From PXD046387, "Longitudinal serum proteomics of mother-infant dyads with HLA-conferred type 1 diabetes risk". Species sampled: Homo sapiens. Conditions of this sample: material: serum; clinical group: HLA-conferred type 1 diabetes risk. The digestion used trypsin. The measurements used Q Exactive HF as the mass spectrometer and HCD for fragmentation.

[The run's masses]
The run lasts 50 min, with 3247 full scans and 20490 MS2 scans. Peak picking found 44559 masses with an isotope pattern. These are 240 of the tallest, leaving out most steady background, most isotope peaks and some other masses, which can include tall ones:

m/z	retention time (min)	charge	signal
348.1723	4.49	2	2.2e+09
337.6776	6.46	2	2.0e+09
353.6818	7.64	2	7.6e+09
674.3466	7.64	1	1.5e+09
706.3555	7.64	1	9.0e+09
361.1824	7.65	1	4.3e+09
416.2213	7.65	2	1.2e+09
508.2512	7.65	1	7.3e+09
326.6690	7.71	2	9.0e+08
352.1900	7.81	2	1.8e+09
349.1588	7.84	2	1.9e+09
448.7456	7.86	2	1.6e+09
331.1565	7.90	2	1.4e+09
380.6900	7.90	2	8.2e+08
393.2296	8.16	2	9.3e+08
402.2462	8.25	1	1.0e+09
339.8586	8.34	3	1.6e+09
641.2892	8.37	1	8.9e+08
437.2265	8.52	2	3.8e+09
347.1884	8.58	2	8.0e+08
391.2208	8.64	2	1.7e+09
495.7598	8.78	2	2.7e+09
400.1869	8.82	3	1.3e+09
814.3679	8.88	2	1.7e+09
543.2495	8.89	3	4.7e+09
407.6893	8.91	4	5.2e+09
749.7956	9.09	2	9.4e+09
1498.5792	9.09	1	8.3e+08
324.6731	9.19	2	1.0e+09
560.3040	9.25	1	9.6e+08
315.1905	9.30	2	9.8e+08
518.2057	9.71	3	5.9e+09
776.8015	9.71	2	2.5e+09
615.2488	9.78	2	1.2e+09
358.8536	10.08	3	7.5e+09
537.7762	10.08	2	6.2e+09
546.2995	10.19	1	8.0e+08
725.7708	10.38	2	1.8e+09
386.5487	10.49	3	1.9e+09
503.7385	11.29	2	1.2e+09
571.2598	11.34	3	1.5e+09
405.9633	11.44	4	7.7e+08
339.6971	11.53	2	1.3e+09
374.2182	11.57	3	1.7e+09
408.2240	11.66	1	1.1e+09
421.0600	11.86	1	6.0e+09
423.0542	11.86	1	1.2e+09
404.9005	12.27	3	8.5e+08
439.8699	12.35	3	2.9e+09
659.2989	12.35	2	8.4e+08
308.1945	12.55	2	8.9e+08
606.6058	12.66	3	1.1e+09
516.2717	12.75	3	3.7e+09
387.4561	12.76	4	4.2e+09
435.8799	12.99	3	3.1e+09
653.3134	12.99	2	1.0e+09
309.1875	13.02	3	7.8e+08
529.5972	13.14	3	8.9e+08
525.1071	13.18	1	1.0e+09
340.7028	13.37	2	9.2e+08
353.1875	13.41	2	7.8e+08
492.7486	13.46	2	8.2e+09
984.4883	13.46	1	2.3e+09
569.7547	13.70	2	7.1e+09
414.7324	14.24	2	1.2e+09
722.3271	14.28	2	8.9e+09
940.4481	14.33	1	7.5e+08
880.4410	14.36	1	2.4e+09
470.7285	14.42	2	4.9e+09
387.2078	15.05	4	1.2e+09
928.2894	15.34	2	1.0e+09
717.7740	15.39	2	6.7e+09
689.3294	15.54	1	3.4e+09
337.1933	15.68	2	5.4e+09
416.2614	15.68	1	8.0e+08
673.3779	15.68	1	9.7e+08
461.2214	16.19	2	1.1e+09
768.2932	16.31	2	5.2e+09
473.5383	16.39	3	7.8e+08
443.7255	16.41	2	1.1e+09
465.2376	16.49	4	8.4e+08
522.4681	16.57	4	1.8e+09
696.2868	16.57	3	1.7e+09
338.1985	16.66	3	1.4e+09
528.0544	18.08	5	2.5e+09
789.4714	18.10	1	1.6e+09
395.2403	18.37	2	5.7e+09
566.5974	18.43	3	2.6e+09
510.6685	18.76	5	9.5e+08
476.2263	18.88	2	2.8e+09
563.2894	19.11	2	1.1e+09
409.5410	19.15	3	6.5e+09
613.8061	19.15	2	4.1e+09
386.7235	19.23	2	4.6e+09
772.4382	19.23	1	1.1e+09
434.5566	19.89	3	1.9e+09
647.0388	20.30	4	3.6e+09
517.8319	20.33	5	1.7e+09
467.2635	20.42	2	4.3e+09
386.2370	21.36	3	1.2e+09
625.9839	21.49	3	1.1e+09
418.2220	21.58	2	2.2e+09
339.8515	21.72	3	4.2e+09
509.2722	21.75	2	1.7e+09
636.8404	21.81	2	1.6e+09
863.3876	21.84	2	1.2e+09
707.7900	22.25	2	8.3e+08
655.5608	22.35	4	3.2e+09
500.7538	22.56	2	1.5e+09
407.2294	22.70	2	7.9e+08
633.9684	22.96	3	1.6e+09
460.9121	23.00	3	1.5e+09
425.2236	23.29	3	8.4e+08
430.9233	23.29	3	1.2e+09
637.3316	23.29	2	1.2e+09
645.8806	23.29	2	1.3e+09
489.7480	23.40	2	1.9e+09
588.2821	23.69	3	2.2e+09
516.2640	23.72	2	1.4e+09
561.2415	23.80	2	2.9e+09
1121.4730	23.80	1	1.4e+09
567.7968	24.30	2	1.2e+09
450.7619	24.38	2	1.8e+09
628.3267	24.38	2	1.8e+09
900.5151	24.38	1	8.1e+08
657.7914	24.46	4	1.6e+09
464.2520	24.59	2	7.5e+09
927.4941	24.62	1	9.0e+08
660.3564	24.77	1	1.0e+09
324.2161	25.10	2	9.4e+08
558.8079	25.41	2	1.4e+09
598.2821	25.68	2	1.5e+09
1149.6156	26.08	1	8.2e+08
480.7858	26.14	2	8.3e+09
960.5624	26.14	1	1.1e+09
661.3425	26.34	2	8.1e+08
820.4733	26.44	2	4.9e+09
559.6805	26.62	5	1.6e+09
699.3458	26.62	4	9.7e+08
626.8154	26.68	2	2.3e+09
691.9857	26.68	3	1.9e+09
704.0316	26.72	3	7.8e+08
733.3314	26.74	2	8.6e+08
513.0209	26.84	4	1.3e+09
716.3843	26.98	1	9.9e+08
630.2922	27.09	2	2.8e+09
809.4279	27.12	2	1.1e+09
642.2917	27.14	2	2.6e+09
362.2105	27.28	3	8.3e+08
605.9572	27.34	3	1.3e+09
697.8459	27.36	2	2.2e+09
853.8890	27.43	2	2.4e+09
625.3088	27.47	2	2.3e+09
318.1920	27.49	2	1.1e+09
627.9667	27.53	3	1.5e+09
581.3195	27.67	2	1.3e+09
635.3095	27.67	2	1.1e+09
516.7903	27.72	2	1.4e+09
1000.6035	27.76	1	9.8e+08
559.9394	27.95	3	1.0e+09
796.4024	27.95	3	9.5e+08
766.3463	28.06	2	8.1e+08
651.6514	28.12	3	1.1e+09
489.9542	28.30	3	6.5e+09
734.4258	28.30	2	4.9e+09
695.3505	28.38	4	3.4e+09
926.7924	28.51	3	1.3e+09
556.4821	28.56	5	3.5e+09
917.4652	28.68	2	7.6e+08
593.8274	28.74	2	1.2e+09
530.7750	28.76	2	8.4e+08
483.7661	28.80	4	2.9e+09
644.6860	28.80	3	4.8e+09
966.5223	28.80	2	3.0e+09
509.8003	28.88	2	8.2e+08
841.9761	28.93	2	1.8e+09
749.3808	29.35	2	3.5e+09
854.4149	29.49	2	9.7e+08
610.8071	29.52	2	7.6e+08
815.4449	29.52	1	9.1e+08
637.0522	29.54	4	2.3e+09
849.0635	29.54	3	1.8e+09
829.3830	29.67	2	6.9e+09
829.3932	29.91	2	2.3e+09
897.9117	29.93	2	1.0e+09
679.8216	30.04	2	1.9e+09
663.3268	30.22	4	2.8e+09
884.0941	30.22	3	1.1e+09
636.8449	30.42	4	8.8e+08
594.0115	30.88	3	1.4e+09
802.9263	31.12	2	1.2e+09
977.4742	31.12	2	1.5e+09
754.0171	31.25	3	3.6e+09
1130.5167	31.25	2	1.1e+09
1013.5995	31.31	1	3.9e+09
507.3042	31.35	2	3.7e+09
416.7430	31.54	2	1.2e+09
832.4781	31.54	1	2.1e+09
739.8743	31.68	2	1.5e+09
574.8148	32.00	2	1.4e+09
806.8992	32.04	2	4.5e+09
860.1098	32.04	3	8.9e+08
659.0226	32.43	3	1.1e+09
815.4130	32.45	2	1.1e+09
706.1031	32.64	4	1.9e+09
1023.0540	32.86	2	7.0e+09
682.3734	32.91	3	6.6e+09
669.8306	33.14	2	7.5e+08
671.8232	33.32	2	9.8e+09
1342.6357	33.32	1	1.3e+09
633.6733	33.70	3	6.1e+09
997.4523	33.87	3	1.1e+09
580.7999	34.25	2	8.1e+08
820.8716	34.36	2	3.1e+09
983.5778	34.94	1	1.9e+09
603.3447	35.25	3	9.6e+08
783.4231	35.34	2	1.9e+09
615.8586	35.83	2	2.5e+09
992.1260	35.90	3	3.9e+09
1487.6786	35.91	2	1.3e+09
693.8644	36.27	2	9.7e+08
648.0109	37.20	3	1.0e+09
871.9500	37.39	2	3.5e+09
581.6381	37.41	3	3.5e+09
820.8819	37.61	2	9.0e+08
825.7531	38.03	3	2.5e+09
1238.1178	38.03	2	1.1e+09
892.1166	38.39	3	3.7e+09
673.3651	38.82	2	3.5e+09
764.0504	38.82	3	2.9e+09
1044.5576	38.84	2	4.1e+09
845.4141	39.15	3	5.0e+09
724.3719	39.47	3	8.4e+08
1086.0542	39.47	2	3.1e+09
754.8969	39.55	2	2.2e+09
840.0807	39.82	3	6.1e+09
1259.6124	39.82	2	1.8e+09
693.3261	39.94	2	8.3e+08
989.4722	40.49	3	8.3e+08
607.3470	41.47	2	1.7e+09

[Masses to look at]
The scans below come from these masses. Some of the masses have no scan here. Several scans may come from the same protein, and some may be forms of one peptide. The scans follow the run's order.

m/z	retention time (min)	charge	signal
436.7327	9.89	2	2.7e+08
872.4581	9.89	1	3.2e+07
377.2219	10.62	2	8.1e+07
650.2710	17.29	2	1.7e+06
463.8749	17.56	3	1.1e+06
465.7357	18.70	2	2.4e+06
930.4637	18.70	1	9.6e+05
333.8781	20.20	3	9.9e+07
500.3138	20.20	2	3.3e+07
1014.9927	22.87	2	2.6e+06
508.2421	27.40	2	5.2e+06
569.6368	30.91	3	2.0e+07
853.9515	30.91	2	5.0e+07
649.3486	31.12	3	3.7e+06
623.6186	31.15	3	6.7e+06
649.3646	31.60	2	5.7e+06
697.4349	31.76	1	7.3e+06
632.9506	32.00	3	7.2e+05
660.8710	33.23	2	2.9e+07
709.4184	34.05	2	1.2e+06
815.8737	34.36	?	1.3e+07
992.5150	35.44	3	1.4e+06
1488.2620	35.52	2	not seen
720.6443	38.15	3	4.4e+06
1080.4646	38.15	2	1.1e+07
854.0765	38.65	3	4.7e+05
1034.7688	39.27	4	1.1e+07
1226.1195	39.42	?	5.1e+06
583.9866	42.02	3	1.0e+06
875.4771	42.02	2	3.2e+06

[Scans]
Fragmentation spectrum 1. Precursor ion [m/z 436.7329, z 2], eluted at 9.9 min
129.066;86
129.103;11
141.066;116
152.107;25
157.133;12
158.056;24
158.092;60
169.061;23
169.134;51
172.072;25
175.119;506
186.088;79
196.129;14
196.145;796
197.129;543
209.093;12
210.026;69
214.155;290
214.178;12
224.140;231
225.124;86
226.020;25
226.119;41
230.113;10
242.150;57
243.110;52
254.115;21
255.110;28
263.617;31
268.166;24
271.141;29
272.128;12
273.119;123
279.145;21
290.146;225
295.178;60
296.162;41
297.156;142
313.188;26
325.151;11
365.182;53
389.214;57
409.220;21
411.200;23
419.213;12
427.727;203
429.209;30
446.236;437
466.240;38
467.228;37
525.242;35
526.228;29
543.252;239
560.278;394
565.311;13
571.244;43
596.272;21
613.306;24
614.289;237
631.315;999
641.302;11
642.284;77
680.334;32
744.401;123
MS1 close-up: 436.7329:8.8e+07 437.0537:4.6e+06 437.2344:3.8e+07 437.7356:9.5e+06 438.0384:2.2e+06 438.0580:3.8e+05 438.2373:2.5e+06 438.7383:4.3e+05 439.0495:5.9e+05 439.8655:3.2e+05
Assignments:
y1-NH3+ 158.092
internal-NG 172.072
y1+ 175.119
internal-AN 186.088
a2+ 214.155
b2-H2O+ 224.140
b2-NH3+ 225.124
b2+ 242.150
internal-ANG 243.110
internal-NGV 271.141
y5-NH3++ 272.128
y2-NH3+ 273.119
y2+ 290.146
b3-H2O+ 295.178
b3-NH3+ 296.162
b3+ 313.188
y3+ 389.214
b4-H2O+ 409.220
precursor-H2O++ 427.727
y4-NH3+ 429.209
y4+ 446.236
b5-H2O+ 466.240
b5-NH3+ 467.228
y5-NH3+ 543.252
y5+ 560.278
b6-H2O+ 565.311
y6-H2O+ 613.306
y6-NH3+ 614.289
y6+ 631.315
b7-H2O+ 680.334
y7+ 744.401
Sequence: QLANGVDR
Confidence in the match: almost certain
Runners-up: n/a
Protein: Complement C3 (C3, P01024)

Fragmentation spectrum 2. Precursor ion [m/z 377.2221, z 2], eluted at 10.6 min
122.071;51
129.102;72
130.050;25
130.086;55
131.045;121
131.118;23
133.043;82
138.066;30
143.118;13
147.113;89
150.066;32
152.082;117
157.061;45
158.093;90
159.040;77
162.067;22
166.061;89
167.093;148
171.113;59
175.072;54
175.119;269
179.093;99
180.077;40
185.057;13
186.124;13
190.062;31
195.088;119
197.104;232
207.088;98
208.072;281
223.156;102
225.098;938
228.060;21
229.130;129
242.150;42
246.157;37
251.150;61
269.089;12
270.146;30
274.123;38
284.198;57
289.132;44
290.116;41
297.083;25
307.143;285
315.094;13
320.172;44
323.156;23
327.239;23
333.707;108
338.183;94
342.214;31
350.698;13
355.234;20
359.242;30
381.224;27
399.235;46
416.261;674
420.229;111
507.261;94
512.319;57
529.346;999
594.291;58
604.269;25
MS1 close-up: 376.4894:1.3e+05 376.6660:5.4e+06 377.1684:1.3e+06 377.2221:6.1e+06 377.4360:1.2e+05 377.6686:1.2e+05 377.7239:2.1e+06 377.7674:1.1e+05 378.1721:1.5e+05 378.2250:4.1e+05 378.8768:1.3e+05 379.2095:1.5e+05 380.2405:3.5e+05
Assignments:
internal-LG-CO 143.118
y1-NH3+ 158.093
internal-LG 171.113
y1+ 175.119
a2+ 197.104
b2-H2O+ 207.088
internal-HL-CO 223.156
b2+ 225.098
y2-NH3+ 229.130
internal-GLA 242.150
y2+ 246.157
internal-HL 251.150
internal-LGL 284.198
b3-H2O+ 320.172
y6++ 333.707
b3+ 338.183
y3-NH3+ 342.214
internal-LGLA 355.234
y3+ 359.242
y4-NH3+ 399.235
y4+ 416.261
y5-NH3+ 512.319
y5+ 529.346
Sequence: SHLGLAR
Confidence in the match: almost certain
Runners-up: n/a
Protein: Complement C3 (C3, P01024)

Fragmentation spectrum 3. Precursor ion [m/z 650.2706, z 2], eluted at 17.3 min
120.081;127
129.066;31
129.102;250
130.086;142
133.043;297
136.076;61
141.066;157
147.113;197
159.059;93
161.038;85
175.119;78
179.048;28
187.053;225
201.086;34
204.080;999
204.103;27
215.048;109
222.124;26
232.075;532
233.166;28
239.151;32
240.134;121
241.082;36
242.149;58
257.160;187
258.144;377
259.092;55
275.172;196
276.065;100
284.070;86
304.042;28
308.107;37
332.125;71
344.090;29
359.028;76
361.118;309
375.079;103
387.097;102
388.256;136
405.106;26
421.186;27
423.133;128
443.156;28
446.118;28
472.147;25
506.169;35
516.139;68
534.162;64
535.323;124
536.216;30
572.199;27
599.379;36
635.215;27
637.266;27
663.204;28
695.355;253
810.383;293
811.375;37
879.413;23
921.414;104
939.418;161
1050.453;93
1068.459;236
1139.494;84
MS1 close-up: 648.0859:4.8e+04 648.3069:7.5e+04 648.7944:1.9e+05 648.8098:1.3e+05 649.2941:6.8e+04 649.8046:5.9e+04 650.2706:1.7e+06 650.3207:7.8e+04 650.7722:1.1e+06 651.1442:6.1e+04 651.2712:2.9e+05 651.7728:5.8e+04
Assignments:
imm. F 120.081
y1-H2O+ 129.102
y1-NH3+ 130.086
a1+ 133.043
y1+ 147.113
internal-AE 201.086
a2+ 204.080
b2+ 232.075
internal-EE-H2O 241.082
internal-IQ 242.149
y2-H2O+ 257.160
y2-NH3+ 258.144
internal-EE 259.092
y2+ 275.172
internal-N(deam)C(cam) 276.065
internal-C(cam)F 308.107
b3+ 361.118
internal-EN(deam)C(cam)-H2O 387.097
y3+ 388.256
internal-EN(deam)C(cam) 405.106
internal-N(deam)C(cam)F 423.133
b4-H2O+ 472.147
y4+ 535.323
internal-N(deam)C(cam)FI 536.216
y5+ 695.355
y6+ 810.383
y7-H2O+ 921.414
y7+ 939.418
y8-H2O+ 1050.453
y8+ 1068.459
y9+ 1139.494
Sequence: C(cam)AEEN(deam)C(cam)FIQK
Confidence in the match: almost certain
Runners-up: n/a
Protein: Complement C3 (C3, P01024)

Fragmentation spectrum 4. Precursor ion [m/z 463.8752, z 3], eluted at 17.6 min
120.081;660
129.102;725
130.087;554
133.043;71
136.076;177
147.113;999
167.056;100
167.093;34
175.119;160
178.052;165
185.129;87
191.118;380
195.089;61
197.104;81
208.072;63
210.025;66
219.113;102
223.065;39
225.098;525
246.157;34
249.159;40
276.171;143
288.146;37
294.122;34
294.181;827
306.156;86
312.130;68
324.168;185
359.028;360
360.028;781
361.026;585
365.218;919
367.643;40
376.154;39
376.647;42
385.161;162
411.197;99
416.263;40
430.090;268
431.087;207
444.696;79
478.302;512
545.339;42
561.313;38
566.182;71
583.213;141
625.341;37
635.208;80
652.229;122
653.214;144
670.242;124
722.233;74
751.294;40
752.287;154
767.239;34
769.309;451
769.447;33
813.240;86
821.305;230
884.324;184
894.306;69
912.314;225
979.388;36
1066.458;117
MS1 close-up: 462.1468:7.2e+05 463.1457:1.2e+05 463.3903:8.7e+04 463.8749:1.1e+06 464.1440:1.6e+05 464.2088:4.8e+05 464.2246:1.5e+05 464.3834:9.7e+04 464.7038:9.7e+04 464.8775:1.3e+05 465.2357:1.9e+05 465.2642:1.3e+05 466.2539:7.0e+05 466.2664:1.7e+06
Assignments:
imm. F 120.081
y1-H2O+ 129.102
y1-NH3+ 130.087
imm. C(cam) 133.043
y1+ 147.113
internal-LA 185.129
internal-AF-CO 191.118
internal-SH-CO 197.104
internal-AF 219.113
internal-SH 225.098
y2-H2O+ 276.171
internal-SHS-H2O 294.122
y2+ 294.181
b3-H2O+ 306.156
internal-SHS 312.130
b3+ 324.168
y3+ 365.218
b7-H2O++ 367.643
b7++ 376.647
b4+ 411.197
y4+ 478.302
b7+ 752.287
a8+ 884.324
b8-H2O+ 894.306
b8+ 912.314
y9+ 1066.458
Sequence: VSHSED(-h2o)DC(cam)LAFK
Confidence in the match: less likely
Runners-up: VSHSEDD(-h2o)C(cam)LAFK (less likely); VSHSE(-h2o)DDC(cam)LAFK (less likely)
Protein: Complement C3 (C3, P01024)

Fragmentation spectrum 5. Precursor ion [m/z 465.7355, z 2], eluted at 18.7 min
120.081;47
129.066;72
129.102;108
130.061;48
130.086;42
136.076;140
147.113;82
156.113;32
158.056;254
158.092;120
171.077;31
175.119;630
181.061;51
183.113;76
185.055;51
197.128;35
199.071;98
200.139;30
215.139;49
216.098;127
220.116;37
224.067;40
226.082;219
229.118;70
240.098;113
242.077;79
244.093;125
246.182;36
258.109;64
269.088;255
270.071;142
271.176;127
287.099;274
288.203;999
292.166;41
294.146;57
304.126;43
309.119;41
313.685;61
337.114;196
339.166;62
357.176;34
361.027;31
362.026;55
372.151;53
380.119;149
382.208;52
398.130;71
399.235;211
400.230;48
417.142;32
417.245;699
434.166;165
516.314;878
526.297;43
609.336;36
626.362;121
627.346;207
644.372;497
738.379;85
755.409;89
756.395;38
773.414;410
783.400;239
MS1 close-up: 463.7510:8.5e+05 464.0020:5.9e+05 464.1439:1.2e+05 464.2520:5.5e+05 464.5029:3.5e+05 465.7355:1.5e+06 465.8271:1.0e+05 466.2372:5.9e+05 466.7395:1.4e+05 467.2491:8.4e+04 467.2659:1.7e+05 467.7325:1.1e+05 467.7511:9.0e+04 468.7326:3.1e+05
Assignments:
a1+ 130.061
b1+ 158.056
y1-NH3+ 158.092
y1+ 175.119
internal-VE 229.118
internal-EQ-H2O 240.098
internal-EQ 258.109
b2-H2O+ 269.088
b2-NH3+ 270.071
y2-NH3+ 271.176
b2+ 287.099
y2+ 288.203
y5-H2O++ 313.685
internal-EQV-H2O 339.166
internal-EQV 357.176
b3-NH3+ 398.130
y3-H2O+ 399.235
y3+ 417.245
y4+ 516.314
y5-H2O+ 626.362
y5-NH3+ 627.346
y5+ 644.372
y6-H2O+ 755.409
y6-NH3+ 756.395
y6+ 773.414
Sequence: (carb)-NEQVEIR
Confidence in the match: highly likely
Runners-up: n/a
Protein: Complement C3 (C3, P01024)

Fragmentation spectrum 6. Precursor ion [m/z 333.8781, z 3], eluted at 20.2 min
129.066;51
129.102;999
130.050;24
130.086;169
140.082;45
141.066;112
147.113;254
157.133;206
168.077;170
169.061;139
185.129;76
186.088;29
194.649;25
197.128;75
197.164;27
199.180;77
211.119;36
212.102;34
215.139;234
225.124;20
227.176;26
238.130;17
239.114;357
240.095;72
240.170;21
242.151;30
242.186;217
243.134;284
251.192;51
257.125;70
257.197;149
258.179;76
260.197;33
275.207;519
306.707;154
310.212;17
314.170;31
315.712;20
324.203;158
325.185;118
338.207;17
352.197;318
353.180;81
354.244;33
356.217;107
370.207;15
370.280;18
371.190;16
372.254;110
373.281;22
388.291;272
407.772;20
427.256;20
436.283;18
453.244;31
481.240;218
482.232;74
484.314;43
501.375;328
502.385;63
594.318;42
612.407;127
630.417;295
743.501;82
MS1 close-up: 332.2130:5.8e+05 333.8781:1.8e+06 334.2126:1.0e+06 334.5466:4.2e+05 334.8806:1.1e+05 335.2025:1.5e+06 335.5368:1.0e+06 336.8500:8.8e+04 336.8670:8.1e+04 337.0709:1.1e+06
Assignments:
internal-GA 129.066
y1-H2O+ 129.102
y1-NH3+ 130.086
y1+ 147.113
internal-AL-CO 157.133
b2-H2O+ 168.077
b2-NH3+ 169.061
internal-AL 185.129
b2+ 186.088
y3++ 194.649
internal-LI-CO 199.180
internal-LE-CO 215.139
internal-LE-H2O 225.124
internal-LI 227.176
b3-H2O+ 239.114
b3-NH3+ 240.095
internal-GAL 242.151
internal-IK 242.186
internal-LE 243.134
y4++ 251.192
b3+ 257.125
y2-H2O+ 257.197
y2-NH3+ 258.179
y2+ 275.207
y5-H2O++ 306.707
internal-ALE 314.170
y5++ 315.712
internal-LEL-H2O 338.207
b4-H2O+ 352.197
b4-NH3+ 353.180
internal-LEL 356.217
b4+ 370.207
y3-H2O+ 370.280
internal-GALE 371.190
y6++ 372.254
y3+ 388.291
y7++ 407.772
b8++ 427.256
y8++ 436.283
b5-H2O+ 481.240
internal-ELIK 484.314
y4+ 501.375
b6-H2O+ 594.318
y5-H2O+ 612.407
y5+ 630.417
y6+ 743.501
Sequence: QGALELIKK
Confidence in the match: almost certain
Runners-up: n/a
Protein: Complement C3 (C3, P01024)

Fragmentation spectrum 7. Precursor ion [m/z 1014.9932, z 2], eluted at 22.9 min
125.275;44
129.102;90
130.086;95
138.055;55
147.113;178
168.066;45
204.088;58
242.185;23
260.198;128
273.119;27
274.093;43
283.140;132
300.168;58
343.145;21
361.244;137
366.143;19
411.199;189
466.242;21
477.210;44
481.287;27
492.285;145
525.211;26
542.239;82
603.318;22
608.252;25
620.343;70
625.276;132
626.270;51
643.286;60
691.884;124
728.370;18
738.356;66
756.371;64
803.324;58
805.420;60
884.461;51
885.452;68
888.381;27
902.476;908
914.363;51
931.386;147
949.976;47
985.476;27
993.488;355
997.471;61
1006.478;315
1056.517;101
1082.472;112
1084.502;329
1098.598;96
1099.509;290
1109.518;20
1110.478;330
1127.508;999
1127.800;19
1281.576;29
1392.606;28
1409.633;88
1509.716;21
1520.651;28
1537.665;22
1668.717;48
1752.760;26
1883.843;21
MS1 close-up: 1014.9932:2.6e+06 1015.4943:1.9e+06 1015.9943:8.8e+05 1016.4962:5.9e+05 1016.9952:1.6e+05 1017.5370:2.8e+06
Assignments:
y1-H2O+ 129.102
y1-NH3+ 130.086
y1+ 147.113
y2-H2O+ 242.185
y2+ 260.198
internal-GQS 273.119
internal-PGQ 283.140
y3+ 361.244
internal-PGQQ 411.199
internal-RQPV 481.287
y4+ 492.285
internal-PGQQM 542.239
y5-NH3+ 603.318
y5+ 620.343
internal-PGQQMT 643.286
y12++ 691.884
b7+ 803.324
y7+ 805.420
y8-H2O+ 884.461
y8-NH3+ 885.452
y8+ 902.476
b8-NH3+ 914.363
b8+ 931.386
y17++ 949.976
precursor-NH3++ 1006.478
y10+ 1098.598
a10+ 1099.509
b10-NH3+ 1110.478
b10+ 1127.508
b12+ 1281.576
b13-NH3+ 1392.606
b13+ 1409.633
b14-NH3+ 1520.651
b15+ 1668.717
b16-NH3+ 1752.760
Sequence: (carb)-SGQSEDRQPVPGQQMTLK
Confidence in the match: more likely than not
Runners-up: n/a
Protein: Complement C3 (C3, P01024), if the peptide is right

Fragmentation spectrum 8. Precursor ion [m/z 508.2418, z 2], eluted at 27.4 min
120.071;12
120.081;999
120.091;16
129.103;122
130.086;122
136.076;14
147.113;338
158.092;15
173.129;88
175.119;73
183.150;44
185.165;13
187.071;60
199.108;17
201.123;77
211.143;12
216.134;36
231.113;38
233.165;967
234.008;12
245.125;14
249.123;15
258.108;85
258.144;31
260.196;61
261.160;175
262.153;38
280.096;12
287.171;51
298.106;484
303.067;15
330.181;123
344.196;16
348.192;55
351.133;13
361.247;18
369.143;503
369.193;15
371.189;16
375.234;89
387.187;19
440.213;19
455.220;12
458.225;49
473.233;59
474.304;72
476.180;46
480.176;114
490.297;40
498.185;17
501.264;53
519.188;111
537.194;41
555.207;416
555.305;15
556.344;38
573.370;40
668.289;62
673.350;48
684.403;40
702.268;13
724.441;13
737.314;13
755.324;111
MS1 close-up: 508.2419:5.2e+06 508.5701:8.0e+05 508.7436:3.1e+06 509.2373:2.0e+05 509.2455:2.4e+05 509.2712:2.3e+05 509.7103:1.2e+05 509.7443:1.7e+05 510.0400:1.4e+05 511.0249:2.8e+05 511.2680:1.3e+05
Assignments:
imm. F 120.081
y1-H2O+ 129.103
y1-NH3+ 130.086
y1+ 147.113
internal-IS-CO 173.129
internal-GE 187.071
internal-IS 201.123
a2+ 233.165
internal-GEA 258.108
internal-SLG 258.144
b2+ 261.160
y2-H2O+ 280.096
y2+ 298.106
b3-H2O+ 330.181
b3+ 348.192
y3-H2O+ 351.133
y3+ 369.143
internal-LGEA 371.189
internal-SLGE 387.187
y4-H2O+ 480.176
y4+ 498.185
y5-H2O+ 537.194
y5+ 555.207
y6+ 668.289
y7-H2O+ 737.314
y7+ 755.324
Sequence: FISLGEAC(triox)K
Confidence in the match: highly likely
Runners-up: n/a
Protein: Complement C3 (C3, P01024)

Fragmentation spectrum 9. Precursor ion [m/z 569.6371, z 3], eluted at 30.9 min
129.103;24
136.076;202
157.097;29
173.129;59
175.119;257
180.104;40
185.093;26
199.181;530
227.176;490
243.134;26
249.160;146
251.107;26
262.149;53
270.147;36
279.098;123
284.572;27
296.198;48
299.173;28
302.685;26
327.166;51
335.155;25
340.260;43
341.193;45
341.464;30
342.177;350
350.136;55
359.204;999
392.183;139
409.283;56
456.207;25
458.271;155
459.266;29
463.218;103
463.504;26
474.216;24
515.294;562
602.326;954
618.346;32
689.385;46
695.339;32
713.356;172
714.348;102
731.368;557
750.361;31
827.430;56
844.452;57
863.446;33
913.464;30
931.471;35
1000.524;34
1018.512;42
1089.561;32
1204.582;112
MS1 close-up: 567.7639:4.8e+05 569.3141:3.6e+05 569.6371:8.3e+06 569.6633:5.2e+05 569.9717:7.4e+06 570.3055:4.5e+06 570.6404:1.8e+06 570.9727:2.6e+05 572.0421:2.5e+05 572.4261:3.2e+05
Assignments:
internal-GV-CO 129.103
imm. Y 136.076
internal-GV 157.097
y1+ 175.119
y3++ 180.104
internal-PS 185.093
a2+ 199.181
b2+ 227.176
internal-LE 243.134
y2+ 262.149
internal-YD 279.098
b3+ 340.260
y3-H2O+ 341.193
y3-NH3+ 342.177
internal-YDA 350.136
y3+ 359.204
internal-IYD 392.183
y4+ 458.271
internal-IYDA 463.218
y5+ 515.294
y6+ 602.326
b5+ 618.346
b6+ 689.385
y7-H2O+ 713.356
y7-NH3+ 714.348
y7+ 731.368
y8-NH3+ 827.430
y8+ 844.452
b8+ 863.446
y9-H2O+ 913.464
y9+ 931.471
y10+ 1018.512
y11+ 1089.561
y12+ 1204.582
Sequence: LLIYDASSLESGVPSR
Confidence in the match: almost certain
Runners-up: n/a
Protein: Immunoglobulin kappa variable 1D-13 (IGKV1D-13, A0A0B4J2D9)

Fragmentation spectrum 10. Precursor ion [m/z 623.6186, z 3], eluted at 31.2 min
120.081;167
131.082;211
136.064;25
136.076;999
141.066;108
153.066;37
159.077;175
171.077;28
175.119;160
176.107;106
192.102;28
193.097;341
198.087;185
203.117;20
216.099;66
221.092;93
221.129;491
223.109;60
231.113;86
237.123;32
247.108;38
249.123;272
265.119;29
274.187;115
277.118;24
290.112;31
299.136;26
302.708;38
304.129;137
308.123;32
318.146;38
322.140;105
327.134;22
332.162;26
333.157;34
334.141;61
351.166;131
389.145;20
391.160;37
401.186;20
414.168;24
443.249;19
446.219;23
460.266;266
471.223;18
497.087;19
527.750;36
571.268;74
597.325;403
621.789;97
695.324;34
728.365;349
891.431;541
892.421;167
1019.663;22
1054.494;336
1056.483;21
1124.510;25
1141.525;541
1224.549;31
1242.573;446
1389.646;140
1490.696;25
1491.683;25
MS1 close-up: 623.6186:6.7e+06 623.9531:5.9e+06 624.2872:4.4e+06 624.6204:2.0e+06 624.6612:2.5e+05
Assignments:
imm. F 120.081
a2+ 131.082
imm. Y 136.076
b2-H2O+ 141.066
b2+ 159.077
y1+ 175.119
internal-GY-CO 193.097
b3-H2O+ 198.087
b3+ 216.099
internal-GY 221.092
internal-TF-CO 221.129
internal-TF-H2O 231.113
internal-YT-CO 237.123
internal-YT-H2O 247.108
internal-TF 249.123
internal-YT 265.119
y2+ 274.187
internal-SGY-H2O 290.112
internal-GYT-H2O 304.129
internal-SGY 308.123
internal-GYT 322.140
internal-YY 327.134
internal-SYY 414.168
y6++ 446.219
y3+ 460.266
y7++ 527.750
y8++ 571.268
y4+ 597.325
y9++ 621.789
y10++ 695.324
y5+ 728.365
y6+ 891.431
y7+ 1054.494
y8-NH3+ 1124.510
y8+ 1141.525
y9-H2O+ 1224.549
y9+ 1242.573
y10+ 1389.646
y11+ 1490.696
Sequence: ASGYTFTSYYMHWVR
Confidence in the match: almost certain
Runners-up: n/a
Protein: Immunoglobulin heavy variable 1-46 (IGHV1-46, P01743)

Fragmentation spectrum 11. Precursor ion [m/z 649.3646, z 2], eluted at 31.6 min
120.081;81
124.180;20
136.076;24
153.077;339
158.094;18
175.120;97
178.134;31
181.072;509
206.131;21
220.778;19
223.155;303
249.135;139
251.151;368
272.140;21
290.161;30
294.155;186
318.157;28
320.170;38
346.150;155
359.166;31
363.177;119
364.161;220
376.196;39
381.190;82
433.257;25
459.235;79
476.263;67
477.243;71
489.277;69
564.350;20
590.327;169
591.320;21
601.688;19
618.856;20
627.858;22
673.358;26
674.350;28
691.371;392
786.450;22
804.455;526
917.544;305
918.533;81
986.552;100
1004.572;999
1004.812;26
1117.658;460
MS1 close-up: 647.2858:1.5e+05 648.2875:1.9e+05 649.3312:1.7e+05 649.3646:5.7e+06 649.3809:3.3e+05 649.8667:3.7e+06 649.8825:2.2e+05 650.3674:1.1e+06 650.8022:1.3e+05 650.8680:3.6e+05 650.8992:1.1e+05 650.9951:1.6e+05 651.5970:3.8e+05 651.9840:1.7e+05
Assignments:
a1+ 153.077
y1-NH3+ 158.094
y1+ 175.120
b1+ 181.072
y2-NH3+ 272.140
b2+ 294.155
y3-NH3+ 359.166
b3-H2O+ 363.177
y3+ 376.196
b3+ 381.190
b4-H2O+ 476.263
y4+ 489.277
y5+ 590.327
y6-H2O+ 673.358
y6-NH3+ 674.350
y6+ 691.371
y7-H2O+ 786.450
y7+ 804.455
y8+ 917.544
y9-H2O+ 986.552
y9+ 1004.572
y10+ 1117.658
Sequence: (carb)-HLSLLTTLSNR
Confidence in the match: highly likely
Runners-up: n/a
Protein: Vitamin D-binding protein (GC, P02774)

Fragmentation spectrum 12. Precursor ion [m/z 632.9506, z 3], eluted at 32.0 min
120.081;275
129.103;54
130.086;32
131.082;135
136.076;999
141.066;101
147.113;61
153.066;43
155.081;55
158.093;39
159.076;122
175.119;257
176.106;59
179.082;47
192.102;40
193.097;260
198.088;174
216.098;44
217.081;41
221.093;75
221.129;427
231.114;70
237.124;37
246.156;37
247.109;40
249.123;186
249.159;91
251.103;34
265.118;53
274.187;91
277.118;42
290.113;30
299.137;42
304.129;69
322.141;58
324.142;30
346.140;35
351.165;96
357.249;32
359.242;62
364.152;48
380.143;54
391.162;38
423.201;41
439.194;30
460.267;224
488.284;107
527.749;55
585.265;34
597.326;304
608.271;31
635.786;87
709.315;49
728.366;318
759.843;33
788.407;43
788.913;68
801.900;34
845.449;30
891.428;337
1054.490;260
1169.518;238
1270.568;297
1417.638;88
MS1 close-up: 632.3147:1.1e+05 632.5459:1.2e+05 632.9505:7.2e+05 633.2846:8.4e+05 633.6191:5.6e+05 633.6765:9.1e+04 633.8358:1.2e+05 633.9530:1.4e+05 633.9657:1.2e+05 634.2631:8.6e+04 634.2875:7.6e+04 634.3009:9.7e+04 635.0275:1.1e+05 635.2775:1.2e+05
Compared with scan 10, the neutral mass is about 28.00 Da heavier. Shared peaks include that scan's y1+, y2+, y3+, y4+, y5+, y6+, y7+ and y7++. Shifted by that mass, divided by the ion's charge: that scan's y8+ to 1169.518, y8++ to 585.265, y9+ to 1270.568, y9++ to 635.786, y10+ to 1417.638.
Assignments:
imm. F 120.081
a2+ 131.082
imm. Y 136.076
b2-H2O+ 141.066
y1-NH3+ 158.093
b2+ 159.076
y1+ 175.119
internal-GY-CO 193.097
b3-H2O+ 198.088
b3+ 216.098
internal-TS(fo) 217.081
internal-GY 221.093
internal-TF-CO 221.129
internal-TF-H2O 231.114
internal-YT-CO 237.124
internal-YT-H2O 247.109
internal-TF 249.123
internal-YT 265.118
y2+ 274.187
internal-GYT-H2O 304.129
internal-GYT 322.141
internal-HW 324.142
internal-FTS(fo)-H2O 346.140
internal-FTS(fo) 364.152
internal-TS(fo)Y 380.143
y3+ 460.267
y7++ 527.749
y8++ 585.265
y4+ 597.326
y9++ 635.786
y10++ 709.315
y5+ 728.366
y11++ 759.843
y6+ 891.428
y7+ 1054.490
y8+ 1169.518
y9+ 1270.568
y10+ 1417.638
Sequence: ASGYTFTS(fo)YYMHWVR
Confidence in the match: highly likely
Runners-up: n/a
Protein: Immunoglobulin heavy variable 1-46 (IGHV1-46, P01743)

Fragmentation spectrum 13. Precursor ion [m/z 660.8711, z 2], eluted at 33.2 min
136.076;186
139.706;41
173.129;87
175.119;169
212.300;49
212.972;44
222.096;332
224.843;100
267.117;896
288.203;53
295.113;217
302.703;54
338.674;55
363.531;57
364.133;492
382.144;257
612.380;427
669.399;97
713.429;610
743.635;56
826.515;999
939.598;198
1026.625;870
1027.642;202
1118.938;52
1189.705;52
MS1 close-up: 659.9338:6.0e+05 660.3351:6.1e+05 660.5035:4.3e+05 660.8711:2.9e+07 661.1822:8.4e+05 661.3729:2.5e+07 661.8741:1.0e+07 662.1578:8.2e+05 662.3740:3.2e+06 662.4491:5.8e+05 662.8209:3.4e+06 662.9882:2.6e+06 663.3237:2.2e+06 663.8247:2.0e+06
Assignments:
imm. Y 136.076
y1+ 175.119
a2+ 267.117
y2+ 288.203
b2+ 295.113
b3-H2O+ 364.133
b3+ 382.144
y5+ 612.380
y6+ 713.429
y7+ 826.515
y8+ 939.598
y9+ 1026.625
y10+ 1189.705
Sequence: MYSIITPNILR
Confidence in the match: almost certain
Runners-up: n/a
Protein: Complement C3 (C3, P01024)

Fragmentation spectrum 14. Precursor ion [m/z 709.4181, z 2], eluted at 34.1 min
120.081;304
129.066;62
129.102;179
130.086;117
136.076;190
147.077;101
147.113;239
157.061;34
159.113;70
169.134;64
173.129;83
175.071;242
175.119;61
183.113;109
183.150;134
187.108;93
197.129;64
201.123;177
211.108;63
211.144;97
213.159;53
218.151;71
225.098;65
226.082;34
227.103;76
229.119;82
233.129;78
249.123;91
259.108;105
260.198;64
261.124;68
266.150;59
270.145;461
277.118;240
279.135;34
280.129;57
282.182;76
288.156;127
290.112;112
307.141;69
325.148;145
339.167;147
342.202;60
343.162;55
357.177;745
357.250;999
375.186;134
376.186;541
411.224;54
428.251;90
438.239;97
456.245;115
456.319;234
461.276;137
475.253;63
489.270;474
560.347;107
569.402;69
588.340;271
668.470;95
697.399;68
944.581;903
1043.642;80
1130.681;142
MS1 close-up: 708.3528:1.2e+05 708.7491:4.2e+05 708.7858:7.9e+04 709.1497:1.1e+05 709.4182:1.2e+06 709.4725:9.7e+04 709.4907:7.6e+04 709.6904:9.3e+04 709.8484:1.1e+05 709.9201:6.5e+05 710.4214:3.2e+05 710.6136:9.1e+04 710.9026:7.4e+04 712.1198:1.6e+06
Assignments:
y1-H2O+ 129.102
y1-NH3+ 130.086
imm. Y 136.076
a2+ 147.077
y1+ 147.113
b2-H2O+ 157.061
internal-SV-CO 159.113
internal-VP-CO 169.134
internal-SL-CO 173.129
b2+ 175.071
internal-SL-H2O 183.113
internal-PL-CO 183.150
internal-SV 187.108
internal-VP 197.129
internal-SL 201.123
internal-PL 211.144
internal-VI 213.159
internal-P(ox)Y-CO 249.123
y2+ 260.198
b3-H2O+ 270.145
internal-P(ox)Y 277.118
b3+ 288.156
b4-H2O+ 357.177
y3+ 357.250
b4+ 375.186
internal-VP(ox)Y 376.186
b5-H2O+ 456.245
y4+ 456.319
internal-VP(ox)YV 475.253
internal-P(ox)YVI 489.270
y5+ 569.402
internal-P(ox)YVIV 588.340
y6+ 668.470
y8+ 944.581
y9+ 1043.642
y10+ 1130.681
Sequence: SSLSVP(ox)YVIVPLK
Confidence in the match: more likely than not
Runners-up: n/a
Protein: Complement C3 (C3, P01024), if the peptide is right

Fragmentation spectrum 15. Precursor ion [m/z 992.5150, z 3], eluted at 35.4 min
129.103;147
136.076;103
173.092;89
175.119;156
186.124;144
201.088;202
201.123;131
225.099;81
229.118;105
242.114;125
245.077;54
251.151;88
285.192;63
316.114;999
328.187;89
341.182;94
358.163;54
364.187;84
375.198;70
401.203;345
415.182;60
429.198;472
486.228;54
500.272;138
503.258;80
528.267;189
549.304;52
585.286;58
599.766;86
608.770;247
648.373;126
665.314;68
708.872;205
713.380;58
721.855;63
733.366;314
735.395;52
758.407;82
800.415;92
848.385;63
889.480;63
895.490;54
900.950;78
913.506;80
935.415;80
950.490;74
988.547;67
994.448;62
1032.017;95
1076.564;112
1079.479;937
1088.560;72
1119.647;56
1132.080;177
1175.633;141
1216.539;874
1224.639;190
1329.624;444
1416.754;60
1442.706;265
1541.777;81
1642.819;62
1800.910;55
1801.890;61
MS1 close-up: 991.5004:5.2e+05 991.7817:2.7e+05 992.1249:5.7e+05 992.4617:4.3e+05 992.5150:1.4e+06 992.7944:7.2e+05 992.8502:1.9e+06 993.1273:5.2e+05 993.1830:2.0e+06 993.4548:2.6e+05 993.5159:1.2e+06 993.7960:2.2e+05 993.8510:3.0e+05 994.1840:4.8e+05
Assignments:
imm. Y 136.076
a2+ 173.092
y1+ 175.119
internal-GK 186.124
b2+ 201.088
internal-SL 201.123
internal-HS 225.099
internal-DL 229.118
internal-ED 245.077
internal-LH 251.151
internal-VGK 285.192
b3+ 316.114
internal-DLV 328.187
internal-EDL 358.163
internal-SLY 364.187
y3+ 375.198
a4+ 401.203
b4+ 429.198
y4-NH3+ 486.228
a5+ 500.272
y4+ 503.258
b5+ 528.267
b6+ 585.286
y11-H2O++ 599.766
y11++ 608.770
y12++ 665.314
b14-H2O++ 708.872
b7+ 713.380
y13++ 721.855
y6+ 733.366
b15-H2O++ 758.407
b8+ 800.415
b9-H2O+ 895.490
y17++ 900.950
b9+ 913.506
y18++ 950.490
y19++ 1032.017
b10+ 1076.564
y10+ 1079.479
y20++ 1088.560
y21++ 1132.080
b11+ 1175.633
y11+ 1216.539
y23++ 1224.639
y12+ 1329.624
y13+ 1442.706
y14+ 1541.777
y15+ 1642.819
Sequence: AEDLVGKSLYVSATVILHSGSDMVQAER
Confidence in the match: highly likely
Runners-up: n/a
Protein: Complement C3 (C3, P01024)

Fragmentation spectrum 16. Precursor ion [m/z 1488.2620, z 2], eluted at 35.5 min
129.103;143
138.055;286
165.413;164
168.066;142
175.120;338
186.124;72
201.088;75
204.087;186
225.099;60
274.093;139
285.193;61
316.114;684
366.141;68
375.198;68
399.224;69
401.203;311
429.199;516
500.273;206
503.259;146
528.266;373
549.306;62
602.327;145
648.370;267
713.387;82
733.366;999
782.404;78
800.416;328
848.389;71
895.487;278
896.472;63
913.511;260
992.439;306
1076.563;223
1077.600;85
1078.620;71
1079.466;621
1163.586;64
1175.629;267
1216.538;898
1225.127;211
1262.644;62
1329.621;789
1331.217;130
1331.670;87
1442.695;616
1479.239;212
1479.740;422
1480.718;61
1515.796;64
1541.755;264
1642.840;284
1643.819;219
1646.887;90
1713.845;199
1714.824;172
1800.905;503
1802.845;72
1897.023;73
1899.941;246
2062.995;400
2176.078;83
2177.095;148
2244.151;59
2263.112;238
The same neutral mass as scan 15, in a different charge state and at about the same time. The peaks in common include scan 15's y4+, y6+, y10+, y11+, y12+, y13+, y14+ and y15+.
Assignments:
y1+ 175.120
internal-GK 186.124
b2+ 201.088
internal-HS 225.099
internal-VGK 285.193
b3+ 316.114
y3+ 375.198
a4+ 401.203
b4+ 429.199
a5+ 500.273
y4+ 503.259
b5+ 528.266
y5+ 602.327
b7+ 713.387
y6+ 733.366
b8-H2O+ 782.404
b8+ 800.416
y7+ 848.389
b9-H2O+ 895.487
b9-NH3+ 896.472
b9+ 913.511
y9+ 992.439
b10+ 1076.563
y10+ 1079.466
b11+ 1175.629
y11+ 1216.538
b12+ 1262.644
y12+ 1329.621
y13+ 1442.695
precursor-H2O++ 1479.239
precursor-NH3++ 1479.740
b15-H2O+ 1515.796
y14+ 1541.755
y15+ 1642.840
b16+ 1646.887
y16+ 1713.845
y17+ 1800.905
b18+ 1897.023
y18+ 1899.941
y19+ 2062.995
y20+ 2176.078
y20+ 13C 2177.095
y21+ 2263.112
Sequence: AEDLVGKSLYVSATVILHSGSDMVQAER
Confidence in the match: almost certain
Runners-up: n/a
Protein: Complement C3 (C3, P01024)

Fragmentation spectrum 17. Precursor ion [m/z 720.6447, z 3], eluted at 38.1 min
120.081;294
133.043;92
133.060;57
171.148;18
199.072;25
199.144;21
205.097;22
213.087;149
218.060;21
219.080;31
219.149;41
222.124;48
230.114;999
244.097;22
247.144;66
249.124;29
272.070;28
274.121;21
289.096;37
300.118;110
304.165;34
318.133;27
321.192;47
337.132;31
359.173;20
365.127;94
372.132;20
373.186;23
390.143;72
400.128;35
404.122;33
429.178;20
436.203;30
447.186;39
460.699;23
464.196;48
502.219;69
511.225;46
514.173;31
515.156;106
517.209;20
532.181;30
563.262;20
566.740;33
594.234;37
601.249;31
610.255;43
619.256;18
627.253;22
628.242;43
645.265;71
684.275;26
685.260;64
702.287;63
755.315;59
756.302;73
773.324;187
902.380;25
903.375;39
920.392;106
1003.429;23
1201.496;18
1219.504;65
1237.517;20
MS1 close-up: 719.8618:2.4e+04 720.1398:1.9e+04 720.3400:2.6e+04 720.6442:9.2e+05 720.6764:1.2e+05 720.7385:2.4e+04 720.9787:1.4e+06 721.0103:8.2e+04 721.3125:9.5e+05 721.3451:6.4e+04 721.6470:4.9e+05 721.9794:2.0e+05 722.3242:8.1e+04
Assignments:
imm. F 120.081
imm. C(cam) 133.043
y1+ 133.060
internal-VV-CO 171.148
internal-VV 199.144
internal-FG 205.097
y2-NH3+ 213.087
internal-GC(cam) 218.060
internal-SM 219.080
internal-VF-CO 219.149
y2+ 230.114
internal-VF 247.144
internal-FT 249.124
b2-NH3+ 272.070
b2+ 289.096
internal-VFG 304.165
internal-FGC(cam) 365.127
y3-H2O+ 372.132
y3+ 390.143
b3-NH3+ 400.128
internal-C(cam)QD 404.122
internal-VFGC(cam) 464.196
b4-H2O+ 514.173
b4-NH3+ 515.156
internal-C(cam)QDL 517.209
b4+ 532.181
y5+ 594.234
b5-H2O+ 627.253
b5-NH3+ 628.242
b5+ 645.265
b6-H2O+ 684.275
b6-NH3+ 685.260
b6+ 702.287
b7-H2O+ 755.315
b7-NH3+ 756.302
b7+ 773.324
b8-H2O+ 902.380
b8-NH3+ 903.375
b8+ 920.392
b9-H2O+ 1003.429
b11-H2O+ 1219.504
b11+ 1237.517
Sequence: QC(cam)QDLGAFTESMVVFGC(cam)PN
Confidence in the match: almost certain
Runners-up: n/a
Protein: Complement C3 (C3, P01024)

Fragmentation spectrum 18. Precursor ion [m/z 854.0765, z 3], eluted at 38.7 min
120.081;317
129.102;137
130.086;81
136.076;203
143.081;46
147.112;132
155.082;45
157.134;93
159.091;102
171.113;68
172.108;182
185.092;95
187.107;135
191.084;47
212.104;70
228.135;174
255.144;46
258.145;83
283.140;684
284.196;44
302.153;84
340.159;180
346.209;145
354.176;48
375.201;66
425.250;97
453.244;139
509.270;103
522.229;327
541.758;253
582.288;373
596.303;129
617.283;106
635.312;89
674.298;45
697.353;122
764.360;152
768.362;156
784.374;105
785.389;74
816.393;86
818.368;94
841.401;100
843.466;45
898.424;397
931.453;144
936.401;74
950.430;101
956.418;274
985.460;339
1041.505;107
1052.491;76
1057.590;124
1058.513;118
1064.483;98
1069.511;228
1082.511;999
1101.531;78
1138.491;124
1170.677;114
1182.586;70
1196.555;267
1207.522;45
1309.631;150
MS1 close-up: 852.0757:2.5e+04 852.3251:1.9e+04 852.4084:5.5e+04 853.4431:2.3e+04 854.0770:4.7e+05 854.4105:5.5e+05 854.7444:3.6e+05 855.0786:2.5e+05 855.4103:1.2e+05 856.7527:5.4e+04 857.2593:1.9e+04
Assignments:
y1-H2O+ 129.102
y1-NH3+ 130.086
imm. Y 136.076
y1+ 147.112
a2+ 155.082
imm. W 159.091
internal-GL 171.113
internal-PS 185.092
internal-NP 212.104
internal-IN 228.135
y4++ 255.144
y2-NH3+ 258.145
internal-PGQ 283.140
internal-GII 284.196
internal-MGI 302.153
internal-PGQG 340.159
y3+ 346.209
internal-APGQ 354.176
internal-PGQGL 453.244
y4+ 509.270
b6+ 522.229
y11++ 541.758
internal-PGQGLE 582.288
y5+ 596.303
b7+ 635.312
y6+ 697.353
b8+ 764.360
y7+ 784.374
y8+ 841.401
y9+ 898.424
b9+ 950.430
y10+ 985.460
y11-H2O+ 1064.483
y11+ 1082.511
b11+ 1138.491
y12+ 1196.555
y13+ 1309.631
Sequence: (pyro)-QAPGQGLEWMGIINPSGGSTSYAQK
Confidence in the match: almost certain
Runners-up: n/a
Protein: Immunoglobulin heavy variable 1-46 (IGHV1-46, P01743)

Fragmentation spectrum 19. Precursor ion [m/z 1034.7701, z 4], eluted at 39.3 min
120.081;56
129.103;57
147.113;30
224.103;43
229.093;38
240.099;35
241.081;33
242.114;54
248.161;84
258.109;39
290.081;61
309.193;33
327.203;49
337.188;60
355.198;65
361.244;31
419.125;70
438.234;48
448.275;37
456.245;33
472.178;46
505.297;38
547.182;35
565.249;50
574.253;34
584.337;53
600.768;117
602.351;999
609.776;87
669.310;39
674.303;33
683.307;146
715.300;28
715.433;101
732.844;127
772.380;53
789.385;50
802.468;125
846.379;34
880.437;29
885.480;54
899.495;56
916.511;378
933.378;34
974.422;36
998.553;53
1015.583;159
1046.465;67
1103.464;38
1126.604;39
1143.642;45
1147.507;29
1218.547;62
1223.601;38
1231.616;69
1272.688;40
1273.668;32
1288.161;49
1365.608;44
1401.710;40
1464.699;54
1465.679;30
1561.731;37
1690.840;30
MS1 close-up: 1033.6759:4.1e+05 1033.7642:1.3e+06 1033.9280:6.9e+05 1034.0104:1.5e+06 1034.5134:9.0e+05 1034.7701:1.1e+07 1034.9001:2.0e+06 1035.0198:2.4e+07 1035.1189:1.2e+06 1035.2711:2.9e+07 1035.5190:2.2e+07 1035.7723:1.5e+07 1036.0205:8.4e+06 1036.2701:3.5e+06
Assignments:
imm. F 120.081
y1-H2O+ 129.103
y1+ 147.113
internal-PGS-H2O 224.103
b2+ 229.093
internal-QE-H2O 240.099
internal-PGS 242.114
y2+ 248.161
internal-QE 258.109
internal-C(cam)E 290.081
internal-SLPG 355.198
y3+ 361.244
internal-C(cam)EE 419.125
y4+ 448.275
internal-PGSIT 456.245
b4+ 472.178
y5+ 505.297
internal-C(cam)EEQ 547.182
b10-H2O++ 565.249
b10++ 574.253
y6-H2O+ 584.337
b11-H2O++ 600.768
y6+ 602.351
b11++ 609.776
b12-H2O++ 674.303
b12++ 683.307
b6+ 715.300
y7+ 715.433
b13++ 732.844
y14-H2O++ 772.380
b14++ 789.385
y8+ 802.468
b16-H2O++ 880.437
y9-NH3+ 899.495
y9+ 916.511
b8+ 933.378
y10-NH3+ 998.553
y10+ 1015.583
b9+ 1046.465
y11-NH3+ 1126.604
y11+ 1143.642
b10+ 1147.507
b11+ 1218.547
y22++ 1223.601
b22++ 1231.616
y12+ 1272.688
b23++ 1288.161
b12+ 1365.608
y13+ 1401.710
b13+ 1464.699
y14+ 1561.731
b15+ 1690.840
Sequence: NNNEKDM(ox)ALTAFVLISLQEAKDIC(cam)EEQVNSLPGSITK
Confidence in the match: almost certain
Runners-up: n/a
Protein: Complement C3 (C3, P01024)

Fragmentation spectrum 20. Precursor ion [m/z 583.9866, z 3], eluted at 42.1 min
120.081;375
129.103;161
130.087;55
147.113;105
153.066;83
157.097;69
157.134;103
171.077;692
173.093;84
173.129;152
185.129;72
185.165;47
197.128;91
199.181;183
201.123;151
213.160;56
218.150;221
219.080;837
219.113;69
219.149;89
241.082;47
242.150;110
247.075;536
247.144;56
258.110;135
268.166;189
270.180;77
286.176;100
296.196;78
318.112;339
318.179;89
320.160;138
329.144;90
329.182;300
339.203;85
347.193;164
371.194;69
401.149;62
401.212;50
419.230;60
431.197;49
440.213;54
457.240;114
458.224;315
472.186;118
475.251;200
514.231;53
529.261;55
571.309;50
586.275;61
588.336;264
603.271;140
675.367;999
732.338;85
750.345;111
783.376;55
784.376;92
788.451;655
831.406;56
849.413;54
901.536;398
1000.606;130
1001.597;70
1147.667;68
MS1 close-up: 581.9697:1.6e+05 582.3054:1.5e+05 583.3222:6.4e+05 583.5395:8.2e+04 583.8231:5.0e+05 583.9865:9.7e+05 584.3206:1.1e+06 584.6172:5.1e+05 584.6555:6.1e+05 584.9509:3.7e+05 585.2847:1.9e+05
Assignments:
imm. F 120.081
y1-H2O+ 129.103
y1-NH3+ 130.087
y1+ 147.113
internal-AL-CO 157.134
internal-TA 173.093
internal-AL 185.129
internal-VL-CO 185.165
y2-NH3+ 201.123
internal-VL 213.160
y2+ 218.150
a2+ 219.080
internal-AF 219.113
internal-FV-CO 219.149
internal-LQ 242.150
b2+ 247.075
internal-FV 247.144
internal-QE 258.110
internal-ALT-H2O 268.166
internal-ALT 286.176
b3+ 318.112
internal-AFV 318.179
internal-TAF 320.160
internal-QEA 329.144
y3-H2O+ 329.182
y3+ 347.193
internal-LQE 371.194
internal-TAFV 419.230
b4+ 431.197
y4-H2O+ 457.240
y4-NH3+ 458.224
y4+ 475.251
b5-H2O+ 514.231
y5-NH3+ 571.309
y5+ 588.336
y6+ 675.367
b7-H2O+ 732.338
b7+ 750.345
y7+ 788.451
b8-H2O+ 831.406
b8+ 849.413
y8+ 901.536
y9+ 1000.606
y10+ 1147.667
Sequence: DMALTAFVLISLQEAK
Confidence in the match: almost certain
Runners-up: n/a
Protein: Complement C3 (C3, P01024)

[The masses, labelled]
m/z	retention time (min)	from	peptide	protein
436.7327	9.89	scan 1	QLANGVDR	C3
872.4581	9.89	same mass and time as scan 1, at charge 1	QLANGVDR	C3
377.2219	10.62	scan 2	SHLGLAR	C3
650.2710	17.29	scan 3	C(cam)AEEN(deam)C(cam)FIQK	C3
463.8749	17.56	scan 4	VSHSED(-h2o)DC(cam)LAFK (site uncertain)	C3
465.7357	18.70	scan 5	(carb)-NEQVEIR	C3
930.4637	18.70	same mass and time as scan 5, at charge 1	(carb)-NEQVEIR	C3
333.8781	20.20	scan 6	QGALELIKK	C3
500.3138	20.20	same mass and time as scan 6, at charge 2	QGALELIKK	C3
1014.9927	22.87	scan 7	(carb)-SGQSEDRQPVPGQQMTLK (uncertain)	C3, if the peptide is right
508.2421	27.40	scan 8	FISLGEAC(triox)K	C3
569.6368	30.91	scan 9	LLIYDASSLESGVPSR	IGKV1D-13
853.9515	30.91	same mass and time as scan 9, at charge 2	LLIYDASSLESGVPSR	IGKV1D-13
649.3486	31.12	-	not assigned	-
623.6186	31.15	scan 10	ASGYTFTSYYMHWVR	IGHV1-46
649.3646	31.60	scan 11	(carb)-HLSLLTTLSNR	GC
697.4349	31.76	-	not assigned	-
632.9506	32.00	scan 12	ASGYTFTS(fo)YYMHWVR	IGHV1-46
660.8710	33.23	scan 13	MYSIITPNILR	C3
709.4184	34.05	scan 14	SSLSVP(ox)YVIVPLK (uncertain)	C3, if the peptide is right
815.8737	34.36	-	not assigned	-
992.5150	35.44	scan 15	AEDLVGKSLYVSATVILHSGSDMVQAER	C3
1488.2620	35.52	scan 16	AEDLVGKSLYVSATVILHSGSDMVQAER	C3
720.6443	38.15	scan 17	QC(cam)QDLGAFTESMVVFGC(cam)PN	C3
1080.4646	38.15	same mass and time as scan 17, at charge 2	QC(cam)QDLGAFTESMVVFGC(cam)PN	C3
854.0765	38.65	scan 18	(pyro)-QAPGQGLEWMGIINPSGGSTSYAQK	IGHV1-46
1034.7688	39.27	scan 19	NNNEKDM(ox)ALTAFVLISLQEAKDIC(cam)EEQVNSLPGSITK	C3
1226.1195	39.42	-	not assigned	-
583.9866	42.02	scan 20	DMALTAFVLISLQEAK	C3
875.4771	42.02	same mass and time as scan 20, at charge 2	DMALTAFVLISLQEAK	C3

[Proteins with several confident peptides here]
- Scans 1, 2, 3, 4, 5, 6, 8, 13, 15, 16, 17, 19 and 20: 12 peptides of Complement C3 (C3, P01024). These scans cover residues 25-35, 316-343, 713-721, 742-748, 842-848, 1043-1051, 1135-1171, 1420-1427, 1451-1462, 1513-1522 and 1645-1663 of its 1663 residues. Scans 7 and 14 may belong here too.
- Scans 10, 12 and 18: 2 peptides of Immunoglobulin heavy variable 1-46 (IGHV1-46, P01743). These scans cover residues 43-82 of its 117 residues.